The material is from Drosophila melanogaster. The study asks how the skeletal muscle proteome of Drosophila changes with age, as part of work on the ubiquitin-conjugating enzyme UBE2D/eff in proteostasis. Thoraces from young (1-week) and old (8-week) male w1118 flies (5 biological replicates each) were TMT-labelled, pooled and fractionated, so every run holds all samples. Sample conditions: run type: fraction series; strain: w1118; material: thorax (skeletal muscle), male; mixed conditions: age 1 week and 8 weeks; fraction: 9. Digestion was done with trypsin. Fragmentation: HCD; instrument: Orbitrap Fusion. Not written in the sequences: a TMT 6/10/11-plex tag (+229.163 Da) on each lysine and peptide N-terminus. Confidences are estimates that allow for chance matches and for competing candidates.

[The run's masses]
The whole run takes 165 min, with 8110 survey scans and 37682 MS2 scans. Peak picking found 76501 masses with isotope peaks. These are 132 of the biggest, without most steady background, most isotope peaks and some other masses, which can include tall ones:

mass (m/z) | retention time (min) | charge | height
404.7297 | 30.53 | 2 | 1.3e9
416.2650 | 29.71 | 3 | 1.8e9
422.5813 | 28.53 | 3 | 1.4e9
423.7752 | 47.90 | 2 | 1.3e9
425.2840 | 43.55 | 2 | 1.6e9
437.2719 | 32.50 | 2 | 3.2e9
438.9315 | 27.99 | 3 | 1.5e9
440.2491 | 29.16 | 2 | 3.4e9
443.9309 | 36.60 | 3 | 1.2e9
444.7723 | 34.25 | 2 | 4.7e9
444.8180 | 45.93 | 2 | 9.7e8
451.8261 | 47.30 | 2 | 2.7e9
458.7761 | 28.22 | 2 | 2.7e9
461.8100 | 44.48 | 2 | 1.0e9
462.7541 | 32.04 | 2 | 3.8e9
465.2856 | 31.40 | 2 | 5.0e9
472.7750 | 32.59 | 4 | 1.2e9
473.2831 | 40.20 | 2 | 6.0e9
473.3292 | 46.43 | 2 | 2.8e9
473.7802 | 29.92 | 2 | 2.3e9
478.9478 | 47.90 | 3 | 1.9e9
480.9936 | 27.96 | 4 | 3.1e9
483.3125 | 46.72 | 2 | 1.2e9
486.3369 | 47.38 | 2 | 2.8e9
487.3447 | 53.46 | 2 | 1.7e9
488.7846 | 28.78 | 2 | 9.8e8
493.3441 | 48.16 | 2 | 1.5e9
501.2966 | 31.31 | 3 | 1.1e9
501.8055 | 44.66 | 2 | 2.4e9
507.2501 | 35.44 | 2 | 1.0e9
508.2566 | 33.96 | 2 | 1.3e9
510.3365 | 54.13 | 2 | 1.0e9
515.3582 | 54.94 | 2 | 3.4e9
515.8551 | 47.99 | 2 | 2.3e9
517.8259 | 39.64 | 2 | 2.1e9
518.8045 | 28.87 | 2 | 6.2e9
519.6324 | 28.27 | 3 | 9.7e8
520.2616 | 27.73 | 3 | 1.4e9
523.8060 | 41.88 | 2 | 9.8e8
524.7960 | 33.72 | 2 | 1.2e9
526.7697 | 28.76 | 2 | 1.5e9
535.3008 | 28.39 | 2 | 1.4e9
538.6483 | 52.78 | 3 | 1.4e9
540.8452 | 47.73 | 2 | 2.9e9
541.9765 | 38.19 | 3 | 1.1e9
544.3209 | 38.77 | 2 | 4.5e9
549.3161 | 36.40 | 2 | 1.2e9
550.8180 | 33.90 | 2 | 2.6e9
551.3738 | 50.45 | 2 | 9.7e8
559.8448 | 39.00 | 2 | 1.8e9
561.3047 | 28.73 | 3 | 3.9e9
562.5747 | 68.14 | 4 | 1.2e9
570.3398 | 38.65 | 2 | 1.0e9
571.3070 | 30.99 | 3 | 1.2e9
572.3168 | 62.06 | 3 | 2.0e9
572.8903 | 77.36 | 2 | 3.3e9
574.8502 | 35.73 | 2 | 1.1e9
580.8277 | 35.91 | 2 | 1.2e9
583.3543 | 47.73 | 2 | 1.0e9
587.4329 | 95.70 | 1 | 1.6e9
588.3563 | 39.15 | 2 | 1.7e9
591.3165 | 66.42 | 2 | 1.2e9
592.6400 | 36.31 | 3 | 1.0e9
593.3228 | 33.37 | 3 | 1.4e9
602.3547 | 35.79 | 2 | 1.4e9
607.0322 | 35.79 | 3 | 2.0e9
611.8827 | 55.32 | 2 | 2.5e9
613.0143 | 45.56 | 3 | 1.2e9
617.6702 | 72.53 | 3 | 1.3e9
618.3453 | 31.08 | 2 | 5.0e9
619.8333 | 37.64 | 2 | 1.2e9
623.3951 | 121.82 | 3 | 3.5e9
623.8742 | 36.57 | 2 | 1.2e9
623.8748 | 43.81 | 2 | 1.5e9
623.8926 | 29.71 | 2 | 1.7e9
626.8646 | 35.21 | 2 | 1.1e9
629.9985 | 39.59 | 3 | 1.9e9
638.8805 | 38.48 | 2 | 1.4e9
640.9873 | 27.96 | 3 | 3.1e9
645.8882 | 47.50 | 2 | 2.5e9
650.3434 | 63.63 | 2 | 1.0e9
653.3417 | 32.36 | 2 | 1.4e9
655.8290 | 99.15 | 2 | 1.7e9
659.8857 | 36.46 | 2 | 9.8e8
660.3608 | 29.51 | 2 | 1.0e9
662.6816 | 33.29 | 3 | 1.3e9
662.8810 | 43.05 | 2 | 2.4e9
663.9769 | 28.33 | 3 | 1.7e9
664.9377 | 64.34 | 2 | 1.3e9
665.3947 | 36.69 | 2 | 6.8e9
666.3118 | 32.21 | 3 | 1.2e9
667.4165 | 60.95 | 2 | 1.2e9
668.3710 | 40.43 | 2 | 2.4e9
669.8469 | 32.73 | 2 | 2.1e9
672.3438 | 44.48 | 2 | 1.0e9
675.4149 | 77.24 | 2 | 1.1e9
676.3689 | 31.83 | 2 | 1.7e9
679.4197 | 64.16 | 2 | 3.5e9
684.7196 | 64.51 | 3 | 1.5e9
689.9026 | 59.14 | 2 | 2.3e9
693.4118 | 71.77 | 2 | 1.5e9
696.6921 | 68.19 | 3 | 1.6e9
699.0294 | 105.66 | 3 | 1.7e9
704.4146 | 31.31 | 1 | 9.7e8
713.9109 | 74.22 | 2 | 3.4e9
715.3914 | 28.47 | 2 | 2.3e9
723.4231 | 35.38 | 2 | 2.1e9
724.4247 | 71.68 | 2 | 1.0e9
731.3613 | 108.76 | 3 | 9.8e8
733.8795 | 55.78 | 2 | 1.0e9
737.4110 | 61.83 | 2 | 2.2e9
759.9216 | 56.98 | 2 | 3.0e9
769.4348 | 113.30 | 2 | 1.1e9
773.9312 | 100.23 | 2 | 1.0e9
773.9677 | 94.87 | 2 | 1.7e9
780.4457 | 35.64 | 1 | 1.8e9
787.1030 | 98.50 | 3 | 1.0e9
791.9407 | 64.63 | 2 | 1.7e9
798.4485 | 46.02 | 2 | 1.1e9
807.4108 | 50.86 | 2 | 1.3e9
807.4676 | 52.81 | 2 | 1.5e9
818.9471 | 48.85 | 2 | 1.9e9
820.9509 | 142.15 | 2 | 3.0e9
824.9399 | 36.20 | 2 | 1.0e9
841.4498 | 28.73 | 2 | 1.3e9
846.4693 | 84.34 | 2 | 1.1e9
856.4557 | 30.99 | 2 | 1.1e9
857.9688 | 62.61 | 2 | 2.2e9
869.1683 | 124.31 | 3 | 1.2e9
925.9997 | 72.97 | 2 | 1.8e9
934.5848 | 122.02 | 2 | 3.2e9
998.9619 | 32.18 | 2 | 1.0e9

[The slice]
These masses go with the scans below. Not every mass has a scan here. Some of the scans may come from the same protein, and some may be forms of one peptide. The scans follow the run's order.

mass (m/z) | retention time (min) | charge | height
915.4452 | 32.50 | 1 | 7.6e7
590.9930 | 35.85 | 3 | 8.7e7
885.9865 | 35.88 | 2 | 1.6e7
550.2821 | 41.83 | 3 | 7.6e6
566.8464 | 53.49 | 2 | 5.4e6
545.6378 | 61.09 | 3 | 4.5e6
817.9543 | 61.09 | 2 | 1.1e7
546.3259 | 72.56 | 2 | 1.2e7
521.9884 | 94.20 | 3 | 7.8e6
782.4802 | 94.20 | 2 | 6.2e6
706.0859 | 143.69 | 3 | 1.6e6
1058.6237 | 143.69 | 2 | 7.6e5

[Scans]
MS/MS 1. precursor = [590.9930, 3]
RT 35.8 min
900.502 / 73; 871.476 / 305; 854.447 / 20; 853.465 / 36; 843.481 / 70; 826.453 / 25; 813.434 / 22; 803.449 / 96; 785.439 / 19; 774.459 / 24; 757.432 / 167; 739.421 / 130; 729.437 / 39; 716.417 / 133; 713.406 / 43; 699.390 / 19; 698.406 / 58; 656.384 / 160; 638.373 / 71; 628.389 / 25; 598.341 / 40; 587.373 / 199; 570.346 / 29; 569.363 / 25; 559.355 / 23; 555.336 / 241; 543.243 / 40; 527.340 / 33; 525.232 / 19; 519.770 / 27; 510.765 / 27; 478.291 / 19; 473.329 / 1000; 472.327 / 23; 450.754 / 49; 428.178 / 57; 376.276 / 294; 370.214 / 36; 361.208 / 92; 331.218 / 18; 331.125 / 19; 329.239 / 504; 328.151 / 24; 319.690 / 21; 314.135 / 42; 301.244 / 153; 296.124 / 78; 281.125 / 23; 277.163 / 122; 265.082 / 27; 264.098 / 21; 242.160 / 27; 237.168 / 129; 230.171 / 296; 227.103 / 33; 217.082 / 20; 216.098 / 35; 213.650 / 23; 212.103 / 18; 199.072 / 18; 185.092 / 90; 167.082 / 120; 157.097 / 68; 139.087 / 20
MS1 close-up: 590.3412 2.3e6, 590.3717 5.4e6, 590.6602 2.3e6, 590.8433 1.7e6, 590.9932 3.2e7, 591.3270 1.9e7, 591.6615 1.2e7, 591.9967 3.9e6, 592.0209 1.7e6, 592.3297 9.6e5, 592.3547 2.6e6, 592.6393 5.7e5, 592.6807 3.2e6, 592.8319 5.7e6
Fragment ions:
m/z 376.28: y(1)+ +K
m/z 473.33: y(2)+ +P
m/z 237.17: y(2)++
m/z 587.37: y(3)+ +N
m/z 716.42: y(4)+ +E
m/z 803.45: y(5)+ +S
m/z 900.50: y(6)+ +P
m/z 450.75: y(6)++
m/z 329.24: b(1)+ +V
m/z 555.34: b(3)+ +PE
m/z 656.38: b(4)+ +T
m/z 757.43: b(5)+ +T
m/z 871.48: b(6)+ +N
m/z 569.36: y(3)-H2O+
m/z 570.35: y(3)-NH3+
m/z 698.41: y(4)-H2O+
m/z 699.39: y(4)-NH3+
m/z 785.44: y(5)-H2O+
m/z 638.37: b(4)-H2O+
m/z 739.42: b(5)-H2O+
m/z 853.47: b(6)-H2O+
m/z 854.45: b(6)-NH3+
m/z 301.24: a(1)+
m/z 527.34: a(3)+
m/z 628.39: a(4)+
m/z 729.44: a(5)+
m/z 843.48: a(6)+
m/z 157.10: internal-PS-CO
m/z 167.08: internal-PS-H2O
m/z 185.09: internal-PS
m/z 199.07: internal-SE-H2O
m/z 212.10: internal-NP
m/z 216.10: internal-TN
m/z 217.08: internal-SE
m/z 227.10: internal-PE
m/z 296.12: internal-PSE-H2O
m/z 314.14: internal-PSE
m/z 328.15: internal-PET
m/z 331.13: internal-SEN
m/z 428.18: internal-NPSE
m/z 525.23: internal-PSENP
m/z 543.24: internal-PETTN
m/z 230.17: cleaved tag
Peptide call: VPETTNPSENPK (0.99)

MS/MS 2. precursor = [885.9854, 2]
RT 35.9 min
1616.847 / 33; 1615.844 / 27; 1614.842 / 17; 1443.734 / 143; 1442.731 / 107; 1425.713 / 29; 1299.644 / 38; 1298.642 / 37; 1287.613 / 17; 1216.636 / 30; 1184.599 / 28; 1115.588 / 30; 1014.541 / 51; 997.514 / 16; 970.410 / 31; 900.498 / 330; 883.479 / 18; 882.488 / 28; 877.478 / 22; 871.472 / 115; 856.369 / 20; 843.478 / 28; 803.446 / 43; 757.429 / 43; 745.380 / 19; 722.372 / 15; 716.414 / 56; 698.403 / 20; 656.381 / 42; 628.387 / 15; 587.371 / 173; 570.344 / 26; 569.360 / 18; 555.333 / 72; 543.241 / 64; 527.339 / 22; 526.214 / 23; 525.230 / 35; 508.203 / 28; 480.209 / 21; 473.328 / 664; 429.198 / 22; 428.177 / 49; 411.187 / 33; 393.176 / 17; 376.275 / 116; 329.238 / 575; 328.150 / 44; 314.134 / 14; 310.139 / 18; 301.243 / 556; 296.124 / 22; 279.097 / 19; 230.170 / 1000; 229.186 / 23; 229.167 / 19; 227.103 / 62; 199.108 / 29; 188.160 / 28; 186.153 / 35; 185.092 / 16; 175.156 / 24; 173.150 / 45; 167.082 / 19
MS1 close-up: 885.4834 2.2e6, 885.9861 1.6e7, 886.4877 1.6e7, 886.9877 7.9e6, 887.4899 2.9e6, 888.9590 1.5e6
The same neutral mass as scan 1, at another charge and at about the same time. Recurring here: that scan's b(5)+, b(6)+, y(1)+, y(2)+, y(3)+, y(4)+, y(5)+ and y(6)+.
Fragment ions:
m/z 376.28: y(1)+ +K
m/z 473.33: y(2)+ +P
m/z 587.37: y(3)+ +N
m/z 716.41: y(4)+ +E
m/z 803.45: y(5)+ +S
m/z 900.50: y(6)+ +P
m/z 1014.54: y(7)+ +N
m/z 1115.59: y(8)+ +T
m/z 1216.64: y(9)+ +T
m/z 1442.73: y(11)+ +PE
m/z 329.24: b(1)+ +V
m/z 555.33: b(3)+ +PE
m/z 656.38: b(4)+ +T
m/z 757.43: b(5)+ +T
m/z 871.47: b(6)+ +N
m/z 1184.60: b(9)+ +PSE
m/z 1298.64: b(10)+ +N
m/z 569.36: y(3)-H2O+
m/z 570.34: y(3)-NH3+
m/z 698.40: y(4)-H2O+
m/z 882.49: y(6)-H2O+
m/z 883.48: y(6)-NH3+
m/z 997.51: y(7)-NH3+
m/z 1425.71: y(11)-NH3+
m/z 301.24: a(1)+
m/z 527.34: a(3)+
m/z 628.39: a(4)+
m/z 843.48: a(6)+
m/z 877.48: precursor-NH3++
m/z 167.08: internal-PS-H2O
m/z 185.09: internal-PS
m/z 199.11: internal-PE-CO
m/z 227.10: internal-PE
m/z 296.12: internal-PSE-H2O
m/z 310.14: internal-PET-H2O
m/z 314.13: internal-PSE
m/z 328.15: internal-PET
m/z 428.18: internal-NPSE
m/z 429.20: internal-PETT
m/z 525.23: internal-PSENP
m/z 543.24: internal-PETTN
m/z 230.17: cleaved tag
m/z 1299.64: b(10)+ M+1
m/z 1443.73: y(11)+ M+1
Peptide call: VPETTNPSENPK (0.99)

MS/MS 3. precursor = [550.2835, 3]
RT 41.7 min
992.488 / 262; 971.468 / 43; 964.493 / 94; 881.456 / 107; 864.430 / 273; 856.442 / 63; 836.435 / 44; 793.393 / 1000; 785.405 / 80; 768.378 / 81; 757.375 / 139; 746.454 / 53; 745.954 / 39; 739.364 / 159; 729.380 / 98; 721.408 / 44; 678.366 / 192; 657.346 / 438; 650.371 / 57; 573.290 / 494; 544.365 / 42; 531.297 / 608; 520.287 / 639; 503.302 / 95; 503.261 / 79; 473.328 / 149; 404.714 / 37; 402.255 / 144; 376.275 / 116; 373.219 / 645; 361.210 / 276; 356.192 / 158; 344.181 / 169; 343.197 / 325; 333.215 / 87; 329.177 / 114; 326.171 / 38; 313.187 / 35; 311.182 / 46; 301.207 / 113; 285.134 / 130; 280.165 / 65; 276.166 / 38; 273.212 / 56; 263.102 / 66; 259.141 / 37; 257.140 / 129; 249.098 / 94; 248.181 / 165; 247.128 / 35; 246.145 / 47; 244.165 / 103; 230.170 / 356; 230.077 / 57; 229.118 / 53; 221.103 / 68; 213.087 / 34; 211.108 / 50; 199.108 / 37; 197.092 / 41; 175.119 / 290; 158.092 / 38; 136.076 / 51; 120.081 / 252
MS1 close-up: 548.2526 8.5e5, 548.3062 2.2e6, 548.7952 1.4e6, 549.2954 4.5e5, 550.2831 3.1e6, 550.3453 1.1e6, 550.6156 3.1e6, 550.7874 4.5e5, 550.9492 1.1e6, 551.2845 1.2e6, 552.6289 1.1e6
Fragment ions:
m/z 175.12: y(1)+ +R
m/z 276.17: y(2)+ +T
m/z 373.22: y(3)+ +P
m/z 520.29: y(4)+ +F
m/z 657.35: y(5)+ +H
m/z 329.18: y(5)++
m/z 785.41: y(6)+ +Q
m/z 856.44: y(7)+ +A
m/z 971.47: y(8)+ +D
m/z 301.21: b(1)+ +A
m/z 402.26: b(2)+ +T
m/z 531.30: b(3)+ +E
m/z 678.37: b(4)+ +F
m/z 793.39: b(5)+ +D
m/z 864.43: b(6)+ +A
m/z 992.49: b(7)+ +Q
m/z 158.09: y(1)-NH3+
m/z 259.14: y(2)-NH3+
m/z 356.19: y(3)-NH3+
m/z 503.26: y(4)-NH3+
m/z 768.38: y(6)-NH3+
m/z 273.21: a(1)+
m/z 503.30: a(3)+
m/z 650.37: a(4)+
m/z 836.44: a(6)+
m/z 964.49: a(7)+
m/z 199.11: internal-PT
m/z 257.14: internal-HF-CO
m/z 263.10: internal-FD
m/z 285.13: internal-HF
m/z 120.08: Imm-F
m/z 230.17: cleaved tag
Peptide call: ATEFDAQHFPTR (0.99)

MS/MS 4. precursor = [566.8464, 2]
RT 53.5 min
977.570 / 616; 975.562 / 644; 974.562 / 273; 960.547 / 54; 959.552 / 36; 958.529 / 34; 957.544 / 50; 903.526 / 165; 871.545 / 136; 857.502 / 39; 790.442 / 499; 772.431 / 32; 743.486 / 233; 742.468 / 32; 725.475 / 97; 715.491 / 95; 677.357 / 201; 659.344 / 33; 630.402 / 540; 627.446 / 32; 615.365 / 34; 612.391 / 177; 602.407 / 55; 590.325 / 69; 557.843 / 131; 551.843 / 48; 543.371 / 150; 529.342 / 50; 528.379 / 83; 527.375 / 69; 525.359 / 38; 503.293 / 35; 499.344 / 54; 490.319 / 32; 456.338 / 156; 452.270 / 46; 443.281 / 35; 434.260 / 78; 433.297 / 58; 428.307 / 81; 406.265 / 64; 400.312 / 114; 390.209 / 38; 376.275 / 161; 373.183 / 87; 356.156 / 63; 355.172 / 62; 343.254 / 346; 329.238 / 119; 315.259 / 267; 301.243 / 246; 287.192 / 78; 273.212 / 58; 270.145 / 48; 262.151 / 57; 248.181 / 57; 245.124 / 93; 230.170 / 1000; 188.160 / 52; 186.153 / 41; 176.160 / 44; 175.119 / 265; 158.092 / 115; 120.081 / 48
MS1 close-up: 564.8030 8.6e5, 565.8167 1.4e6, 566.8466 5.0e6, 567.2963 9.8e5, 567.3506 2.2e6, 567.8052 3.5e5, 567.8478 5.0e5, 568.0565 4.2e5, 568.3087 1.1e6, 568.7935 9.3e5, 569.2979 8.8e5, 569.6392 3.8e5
Fragment ions:
m/z 175.12: y(1)+ +R
m/z 262.15: y(2)+ +S
m/z 390.21: y(3)+ +Q
m/z 503.29: y(4)+ +I
m/z 590.33: y(5)+ +S
m/z 677.36: y(6)+ +S
m/z 790.44: y(7)+ +L
m/z 343.25: b(1)+ +I
m/z 456.34: b(2)+ +L
m/z 543.37: b(3)+ +S
m/z 630.40: b(4)+ +S
m/z 743.49: b(5)+ +I
m/z 871.55: b(6)+ +Q
m/z 158.09: y(1)-NH3+
m/z 245.12: y(2)-NH3+
m/z 373.18: y(3)-NH3+
m/z 659.34: y(6)-H2O+
m/z 772.43: y(7)-H2O+
m/z 525.36: b(3)-H2O+
m/z 612.39: b(4)-H2O+
m/z 725.48: b(5)-H2O+
m/z 315.26: a(1)+
m/z 602.41: a(4)+
m/z 715.49: a(5)+
m/z 557.84: precursor-H2O++
m/z 230.17: cleaved tag
Peptide call: ILSSIQSR (0.99)

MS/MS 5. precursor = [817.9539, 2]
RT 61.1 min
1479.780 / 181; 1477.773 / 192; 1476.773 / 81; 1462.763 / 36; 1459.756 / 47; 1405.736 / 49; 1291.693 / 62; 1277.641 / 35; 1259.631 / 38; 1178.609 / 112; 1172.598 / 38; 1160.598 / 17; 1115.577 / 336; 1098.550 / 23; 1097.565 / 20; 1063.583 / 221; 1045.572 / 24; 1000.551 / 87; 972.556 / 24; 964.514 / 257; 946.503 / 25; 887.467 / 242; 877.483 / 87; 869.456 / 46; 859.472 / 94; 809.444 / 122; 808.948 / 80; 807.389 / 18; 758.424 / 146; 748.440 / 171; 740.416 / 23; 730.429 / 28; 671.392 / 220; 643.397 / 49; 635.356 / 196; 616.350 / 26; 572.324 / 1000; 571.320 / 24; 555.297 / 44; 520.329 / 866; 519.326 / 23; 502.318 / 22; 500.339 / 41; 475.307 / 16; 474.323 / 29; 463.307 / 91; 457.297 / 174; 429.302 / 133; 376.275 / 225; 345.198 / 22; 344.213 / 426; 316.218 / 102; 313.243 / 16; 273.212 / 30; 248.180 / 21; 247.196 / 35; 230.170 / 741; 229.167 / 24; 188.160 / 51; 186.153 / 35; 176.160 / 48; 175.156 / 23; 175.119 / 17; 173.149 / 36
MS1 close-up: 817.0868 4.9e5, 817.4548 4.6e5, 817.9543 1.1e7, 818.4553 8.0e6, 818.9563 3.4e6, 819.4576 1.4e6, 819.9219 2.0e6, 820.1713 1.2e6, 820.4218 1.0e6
Fragment ions:
m/z 376.28: y(1)+ +K
m/z 463.31: y(2)+ +S
m/z 520.33: y(3)+ +G
m/z 635.36: y(4)+ +D
m/z 748.44: y(5)+ +L
m/z 877.48: y(6)+ +E
m/z 964.51: y(7)+ +S
m/z 1063.58: y(8)+ +V
m/z 1178.61: y(9)+ +D
m/z 1291.69: y(10)+ +L
m/z 344.21: b(1)+ +N
m/z 457.30: b(2)+ +L
m/z 572.32: b(3)+ +D
m/z 671.39: b(4)+ +V
m/z 758.42: b(5)+ +S
m/z 887.47: b(6)+ +E
m/z 1000.55: b(7)+ +L
m/z 1115.58: b(8)+ +D
m/z 1172.60: b(9)+ +G
m/z 1259.63: b(10)+ +S
m/z 502.32: y(3)-H2O+
m/z 730.43: y(5)-H2O+
m/z 859.47: y(6)-H2O+
m/z 946.50: y(7)-H2O+
m/z 1045.57: y(8)-H2O+
m/z 1160.60: y(9)-H2O+
m/z 555.30: b(3)-NH3+
m/z 740.42: b(5)-H2O+
m/z 869.46: b(6)-H2O+
m/z 1097.57: b(8)-H2O+
m/z 1098.55: b(8)-NH3+
m/z 316.22: a(1)+
m/z 429.30: a(2)+
m/z 643.40: a(4)+
m/z 972.56: a(7)+
m/z 808.95: precursor-H2O++
m/z 809.44: precursor-NH3++
m/z 230.17: cleaved tag
Peptide call: NLDVSELDGSK (0.99)

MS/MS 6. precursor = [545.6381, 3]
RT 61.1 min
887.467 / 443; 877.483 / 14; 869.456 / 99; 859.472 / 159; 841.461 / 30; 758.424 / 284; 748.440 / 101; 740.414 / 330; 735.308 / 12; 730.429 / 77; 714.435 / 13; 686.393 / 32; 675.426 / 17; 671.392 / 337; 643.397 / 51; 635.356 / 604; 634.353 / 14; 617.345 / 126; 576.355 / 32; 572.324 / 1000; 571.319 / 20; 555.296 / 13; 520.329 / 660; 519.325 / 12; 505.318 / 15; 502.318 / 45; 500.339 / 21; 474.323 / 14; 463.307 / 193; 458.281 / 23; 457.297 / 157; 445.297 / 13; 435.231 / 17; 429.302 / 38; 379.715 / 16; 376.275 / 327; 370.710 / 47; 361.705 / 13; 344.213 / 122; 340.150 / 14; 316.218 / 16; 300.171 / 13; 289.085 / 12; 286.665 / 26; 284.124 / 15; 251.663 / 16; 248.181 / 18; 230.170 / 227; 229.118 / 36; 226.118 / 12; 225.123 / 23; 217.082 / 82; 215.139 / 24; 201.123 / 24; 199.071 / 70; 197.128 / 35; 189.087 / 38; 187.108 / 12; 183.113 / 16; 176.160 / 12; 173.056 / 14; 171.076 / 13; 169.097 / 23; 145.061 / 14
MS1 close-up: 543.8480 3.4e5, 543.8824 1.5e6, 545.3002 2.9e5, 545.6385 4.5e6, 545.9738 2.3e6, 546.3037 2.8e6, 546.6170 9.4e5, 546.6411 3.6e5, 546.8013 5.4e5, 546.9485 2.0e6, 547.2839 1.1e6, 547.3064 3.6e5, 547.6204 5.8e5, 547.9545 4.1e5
The same neutral mass as scan 5, in a different charge state and at about the same time. Recurring here: scan 5's b(5)+, b(6)+, y(1)+, y(2)+, y(3)+, y(4)+, y(5)+ and y(6)+.
Fragment ions:
m/z 376.28: y(1)+ +K
m/z 463.31: y(2)+ +S
m/z 520.33: y(3)+ +G
m/z 635.36: y(4)+ +D
m/z 748.44: y(5)+ +L
m/z 877.48: y(6)+ +E
m/z 344.21: b(1)+ +N
m/z 457.30: b(2)+ +L
m/z 572.32: b(3)+ +D
m/z 671.39: b(4)+ +V
m/z 758.42: b(5)+ +S
m/z 887.47: b(6)+ +E
m/z 445.30: y(2)-H2O+
m/z 502.32: y(3)-H2O+
m/z 251.66: y(3)-H2O++
m/z 617.35: y(4)-H2O+
m/z 730.43: y(5)-H2O+
m/z 859.47: y(6)-H2O+
m/z 555.30: b(3)-NH3+
m/z 740.41: b(5)-H2O+
m/z 869.46: b(6)-H2O+
m/z 316.22: a(1)+
m/z 429.30: a(2)+
m/z 643.40: a(4)+
m/z 145.06: internal-GS
m/z 169.10: internal-VS-H2O
m/z 173.06: internal-DG
m/z 187.11: internal-VS
m/z 189.09: internal-SE-CO
m/z 199.07: internal-SE-H2O
m/z 201.12: internal-LD-CO
m/z 217.08: internal-SE
m/z 229.12: internal-LD
m/z 230.17: cleaved tag
Peptide call: NLDVSELDGSK (0.99)

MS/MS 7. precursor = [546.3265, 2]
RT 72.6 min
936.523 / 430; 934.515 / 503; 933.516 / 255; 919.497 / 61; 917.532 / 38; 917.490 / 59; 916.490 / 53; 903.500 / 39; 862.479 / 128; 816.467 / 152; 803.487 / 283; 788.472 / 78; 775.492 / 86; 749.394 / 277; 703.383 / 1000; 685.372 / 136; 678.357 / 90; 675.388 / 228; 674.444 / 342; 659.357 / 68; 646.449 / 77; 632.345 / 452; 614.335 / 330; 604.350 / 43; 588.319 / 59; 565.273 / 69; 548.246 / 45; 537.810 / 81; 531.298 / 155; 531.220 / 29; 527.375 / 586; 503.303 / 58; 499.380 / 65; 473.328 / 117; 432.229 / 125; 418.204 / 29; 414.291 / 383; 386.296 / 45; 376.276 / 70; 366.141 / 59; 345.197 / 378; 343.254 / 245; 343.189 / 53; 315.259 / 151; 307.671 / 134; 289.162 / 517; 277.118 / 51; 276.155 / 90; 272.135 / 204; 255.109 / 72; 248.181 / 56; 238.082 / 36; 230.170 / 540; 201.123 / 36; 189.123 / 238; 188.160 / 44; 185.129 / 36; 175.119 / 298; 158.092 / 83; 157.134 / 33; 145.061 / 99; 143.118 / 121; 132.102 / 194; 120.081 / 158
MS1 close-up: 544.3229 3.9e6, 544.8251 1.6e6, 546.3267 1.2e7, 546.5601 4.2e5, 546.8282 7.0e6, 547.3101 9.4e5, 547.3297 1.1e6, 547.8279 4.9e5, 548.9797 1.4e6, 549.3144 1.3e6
Fragment ions:
m/z 175.12: y(1)+ +R
m/z 289.16: y(2)+ +N
m/z 418.20: y(3)+ +E
m/z 565.27: y(4)+ +F
m/z 678.36: y(5)+ +L
m/z 749.39: y(6)+ +A
m/z 343.25: b(1)+ +L
m/z 414.29: b(2)+ +A
m/z 527.38: b(3)+ +L
m/z 674.44: b(4)+ +F
m/z 803.49: b(5)+ +E
m/z 917.53: b(6)+ +N
m/z 158.09: y(1)-NH3+
m/z 272.14: y(2)-NH3+
m/z 548.25: y(4)-NH3+
m/z 315.26: a(1)+
m/z 386.30: a(2)+
m/z 499.38: a(3)+
m/z 646.45: a(4)+
m/z 775.49: a(5)+
m/z 537.81: precursor-NH3++
m/z 120.08: Imm-F
m/z 230.17: cleaved tag
Peptide call: LALFENR (0.99)

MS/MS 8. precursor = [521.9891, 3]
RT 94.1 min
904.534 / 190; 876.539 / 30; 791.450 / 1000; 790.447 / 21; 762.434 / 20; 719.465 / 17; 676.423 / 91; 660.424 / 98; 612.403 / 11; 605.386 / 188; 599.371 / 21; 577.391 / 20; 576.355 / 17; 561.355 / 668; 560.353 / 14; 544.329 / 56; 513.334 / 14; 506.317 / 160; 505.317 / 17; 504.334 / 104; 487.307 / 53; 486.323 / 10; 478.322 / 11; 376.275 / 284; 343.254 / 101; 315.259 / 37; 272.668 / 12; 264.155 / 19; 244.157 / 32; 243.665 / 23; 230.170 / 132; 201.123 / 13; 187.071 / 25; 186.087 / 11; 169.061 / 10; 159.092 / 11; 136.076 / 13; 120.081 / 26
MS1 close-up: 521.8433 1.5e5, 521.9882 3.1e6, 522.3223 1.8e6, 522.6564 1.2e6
Fragment ions:
m/z 376.28: y(1)+ +K
m/z 504.33: y(2)+ +Q
m/z 561.36: y(3)+ +G
m/z 660.42: y(4)+ +V
m/z 343.25: b(1)+ +I
m/z 506.32: b(2)+ +Y
m/z 605.39: b(3)+ +V
m/z 676.42: b(4)+ +A
m/z 791.45: b(5)+ +D
m/z 904.53: b(6)+ +L
m/z 486.32: y(2)-H2O+
m/z 487.31: y(2)-NH3+
m/z 244.16: y(2)-NH3++
m/z 544.33: y(3)-NH3+
m/z 272.67: y(3)-NH3++
m/z 315.26: a(1)+
m/z 478.32: a(2)+
m/z 577.39: a(3)+
m/z 876.54: a(6)+
m/z 186.09: internal-GQ
m/z 187.07: internal-AD
m/z 136.08: Imm-Y
m/z 230.17: cleaved tag
Peptide call: IYVADLVGQK (0.99)

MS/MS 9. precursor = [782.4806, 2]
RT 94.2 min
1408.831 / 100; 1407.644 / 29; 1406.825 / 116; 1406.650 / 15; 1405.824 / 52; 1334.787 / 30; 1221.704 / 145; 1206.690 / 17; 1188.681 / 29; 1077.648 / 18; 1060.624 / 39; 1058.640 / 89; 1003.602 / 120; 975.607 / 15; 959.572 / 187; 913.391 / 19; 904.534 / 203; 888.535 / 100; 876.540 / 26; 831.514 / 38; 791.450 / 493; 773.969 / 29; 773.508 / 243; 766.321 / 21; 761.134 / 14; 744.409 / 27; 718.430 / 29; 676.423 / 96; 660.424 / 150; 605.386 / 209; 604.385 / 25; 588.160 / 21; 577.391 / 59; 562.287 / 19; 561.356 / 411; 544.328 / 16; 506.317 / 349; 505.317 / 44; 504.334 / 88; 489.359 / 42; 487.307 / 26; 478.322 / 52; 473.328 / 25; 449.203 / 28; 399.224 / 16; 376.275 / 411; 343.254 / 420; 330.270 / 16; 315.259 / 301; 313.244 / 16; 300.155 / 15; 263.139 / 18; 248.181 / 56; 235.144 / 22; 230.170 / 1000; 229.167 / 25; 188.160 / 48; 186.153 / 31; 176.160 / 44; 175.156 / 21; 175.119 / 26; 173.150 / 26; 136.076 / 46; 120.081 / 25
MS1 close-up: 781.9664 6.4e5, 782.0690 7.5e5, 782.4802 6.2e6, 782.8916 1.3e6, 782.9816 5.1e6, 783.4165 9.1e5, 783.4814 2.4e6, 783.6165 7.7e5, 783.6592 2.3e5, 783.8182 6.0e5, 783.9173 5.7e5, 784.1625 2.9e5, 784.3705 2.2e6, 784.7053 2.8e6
The same neutral mass as scan 8, at another charge and at about the same time. The peaks in common include scan 8's b(3)+, b(4)+, b(5)+, b(6)+, y(1)+, y(2)+, y(3)+ and y(4)+.
Fragment ions:
m/z 376.28: y(1)+ +K
m/z 504.33: y(2)+ +Q
m/z 561.36: y(3)+ +G
m/z 660.42: y(4)+ +V
m/z 773.51: y(5)+ +L
m/z 888.54: y(6)+ +D
m/z 959.57: y(7)+ +A
m/z 1058.64: y(8)+ +V
m/z 1221.70: y(9)+ +Y
m/z 343.25: b(1)+ +I
m/z 506.32: b(2)+ +Y
m/z 605.39: b(3)+ +V
m/z 676.42: b(4)+ +A
m/z 791.45: b(5)+ +D
m/z 904.53: b(6)+ +L
m/z 1003.60: b(7)+ +V
m/z 1060.62: b(8)+ +G
m/z 1188.68: b(9)+ +Q
m/z 487.31: y(2)-NH3+
m/z 544.33: y(3)-NH3+
m/z 315.26: a(1)+
m/z 478.32: a(2)+
m/z 577.39: a(3)+
m/z 876.54: a(6)+
m/z 975.61: a(7)+
m/z 773.97: precursor-NH3++
m/z 235.14: internal-YV-CO
m/z 263.14: internal-YV
m/z 300.16: internal-ADL
m/z 399.22: internal-VADL
m/z 449.20: internal-YVAD
m/z 136.08: Imm-Y
m/z 230.17: cleaved tag
Peptide call: IYVADLVGQK (0.99)

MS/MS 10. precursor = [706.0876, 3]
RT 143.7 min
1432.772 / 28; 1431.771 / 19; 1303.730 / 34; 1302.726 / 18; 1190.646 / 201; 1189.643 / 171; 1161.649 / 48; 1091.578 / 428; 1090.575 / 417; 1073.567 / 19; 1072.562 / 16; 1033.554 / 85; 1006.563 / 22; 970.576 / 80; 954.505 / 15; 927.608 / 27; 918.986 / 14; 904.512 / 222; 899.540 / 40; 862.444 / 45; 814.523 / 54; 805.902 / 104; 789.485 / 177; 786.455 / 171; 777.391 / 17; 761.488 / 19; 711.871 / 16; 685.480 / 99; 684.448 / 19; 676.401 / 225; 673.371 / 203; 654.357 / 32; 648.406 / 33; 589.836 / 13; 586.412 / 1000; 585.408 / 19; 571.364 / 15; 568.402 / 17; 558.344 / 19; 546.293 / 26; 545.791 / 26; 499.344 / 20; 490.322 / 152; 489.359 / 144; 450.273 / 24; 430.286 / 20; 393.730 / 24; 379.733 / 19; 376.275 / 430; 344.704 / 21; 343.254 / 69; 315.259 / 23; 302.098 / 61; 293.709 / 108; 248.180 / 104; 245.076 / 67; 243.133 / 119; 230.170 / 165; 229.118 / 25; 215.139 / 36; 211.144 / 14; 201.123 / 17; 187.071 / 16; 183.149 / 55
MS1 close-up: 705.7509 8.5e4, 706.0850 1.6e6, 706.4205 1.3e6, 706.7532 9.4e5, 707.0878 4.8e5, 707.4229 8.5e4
Fragment ions:
m/z 376.28: y(1)+ +K
m/z 489.36: y(2)+ +I
m/z 586.41: y(3)+ +P
m/z 293.71: y(3)++
m/z 685.48: y(4)+ +V
m/z 814.52: y(5)+ +E
m/z 927.61: y(6)+ +L
m/z 343.25: b(1)+ +L
m/z 490.32: b(2)+ +F
m/z 676.40: b(3)+ +W
m/z 789.49: b(4)+ +I
m/z 904.51: b(5)+ +D
m/z 1033.55: b(6)+ +E
m/z 1090.58: b(7)+ +G
m/z 1189.64: b(8)+ +V
m/z 1302.73: b(9)+ +L
m/z 1431.77: b(10)+ +E
m/z 568.40: y(3)-H2O+
m/z 1072.56: b(7)-H2O+
m/z 315.26: a(1)+
m/z 648.41: a(3)+
m/z 761.49: a(4)+
m/z 1161.65: a(8)+
m/z 183.15: internal-PI-CO
m/z 187.07: internal-EG
m/z 201.12: internal-ID-CO
m/z 211.14: internal-PI
m/z 215.14: internal-LE-CO
m/z 229.12: internal-ID
m/z 243.13: internal-LE
m/z 245.08: internal-DE
m/z 302.10: internal-DEG
m/z 230.17: cleaved tag
m/z 1073.57: b(7)-H2O+ M+1
m/z 1091.58: b(7)+ M+1
m/z 1190.65: b(8)+ M+1
m/z 1432.77: b(10)+ M+1
Peptide call: LFWIDEGVLEVPIK (0.99)

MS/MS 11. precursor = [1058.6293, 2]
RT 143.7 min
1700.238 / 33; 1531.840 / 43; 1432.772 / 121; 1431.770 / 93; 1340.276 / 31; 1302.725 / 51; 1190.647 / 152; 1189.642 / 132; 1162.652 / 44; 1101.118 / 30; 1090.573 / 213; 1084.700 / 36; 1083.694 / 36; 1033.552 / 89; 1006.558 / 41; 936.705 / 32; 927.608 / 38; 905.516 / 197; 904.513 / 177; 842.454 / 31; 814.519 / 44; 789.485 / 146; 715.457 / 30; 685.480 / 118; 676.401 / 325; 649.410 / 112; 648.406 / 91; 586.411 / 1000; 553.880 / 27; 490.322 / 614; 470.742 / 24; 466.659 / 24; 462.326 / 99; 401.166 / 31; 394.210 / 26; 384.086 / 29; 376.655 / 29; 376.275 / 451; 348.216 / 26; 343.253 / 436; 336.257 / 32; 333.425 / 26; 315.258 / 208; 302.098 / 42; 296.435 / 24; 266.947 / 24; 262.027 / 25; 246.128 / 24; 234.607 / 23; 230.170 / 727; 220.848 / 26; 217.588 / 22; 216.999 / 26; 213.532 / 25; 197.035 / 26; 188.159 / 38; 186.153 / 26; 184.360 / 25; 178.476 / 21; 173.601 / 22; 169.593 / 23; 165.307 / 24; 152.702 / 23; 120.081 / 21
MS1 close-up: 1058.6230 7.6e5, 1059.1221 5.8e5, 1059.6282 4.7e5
The same neutral mass as scan 10, in a different charge state and at about the same time. Recurring here: that scan's b(8)+, b(9)+, b(10)+, y(1)+, y(3)+, y(4)+, y(5)+ and y(6)+.
Fragment ions:
m/z 376.28: y(1)+ +K
m/z 586.41: y(3)+ +PI
m/z 685.48: y(4)+ +V
m/z 814.52: y(5)+ +E
m/z 927.61: y(6)+ +L
m/z 1083.69: y(8)+ +GV
m/z 343.25: b(1)+ +L
m/z 490.32: b(2)+ +F
m/z 676.40: b(3)+ +W
m/z 789.49: b(4)+ +I
m/z 904.51: b(5)+ +D
m/z 1033.55: b(6)+ +E
m/z 1090.57: b(7)+ +G
m/z 1189.64: b(8)+ +V
m/z 1302.73: b(9)+ +L
m/z 1431.77: b(10)+ +E
m/z 315.26: a(1)+
m/z 462.33: a(2)+
m/z 648.41: a(3)+
m/z 302.10: internal-DEG
m/z 401.17: internal-DEGV
m/z 120.08: Imm-F
m/z 230.17: cleaved tag
m/z 905.52: b(5)+ M+1
m/z 1084.70: y(8)+ M+1
m/z 1190.65: b(8)+ M+1
m/z 1432.77: b(10)+ M+1
Peptide call: LFWIDEGVLEVPIK (0.99)

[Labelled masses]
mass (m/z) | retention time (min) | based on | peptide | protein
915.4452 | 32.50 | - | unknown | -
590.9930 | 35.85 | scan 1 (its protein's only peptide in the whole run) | VPETTNPSENPK | uncNacbeta (rests on one peptide)
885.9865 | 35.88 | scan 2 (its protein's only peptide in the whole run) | VPETTNPSENPK | uncNacbeta (rests on one peptide)
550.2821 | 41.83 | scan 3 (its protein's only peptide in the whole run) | ATEFDAQHFPTR | Uncharacterized protein, isoform A (A1ZAQ4) (rests on one peptide)
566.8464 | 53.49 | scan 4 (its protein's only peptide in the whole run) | ILSSIQSR | stac (rests on one peptide)
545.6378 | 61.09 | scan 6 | NLDVSELDGSK | mgl
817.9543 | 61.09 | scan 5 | NLDVSELDGSK | mgl
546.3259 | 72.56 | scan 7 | LALFENR | mgl
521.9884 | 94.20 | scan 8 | IYVADLVGQK | mgl
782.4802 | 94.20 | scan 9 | IYVADLVGQK | mgl
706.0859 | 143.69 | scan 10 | LFWIDEGVLEVPIK | mgl
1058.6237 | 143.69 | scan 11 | LFWIDEGVLEVPIK | mgl

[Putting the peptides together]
- Scans 5, 6, 7, 8, 9, 10 and 11: 4 peptides of Megalin, isoform A (mgl, A8JTM7). These scans cover residues 585-594, 704-710, 2014-2027 and 3437-3447 of its 4769 residues.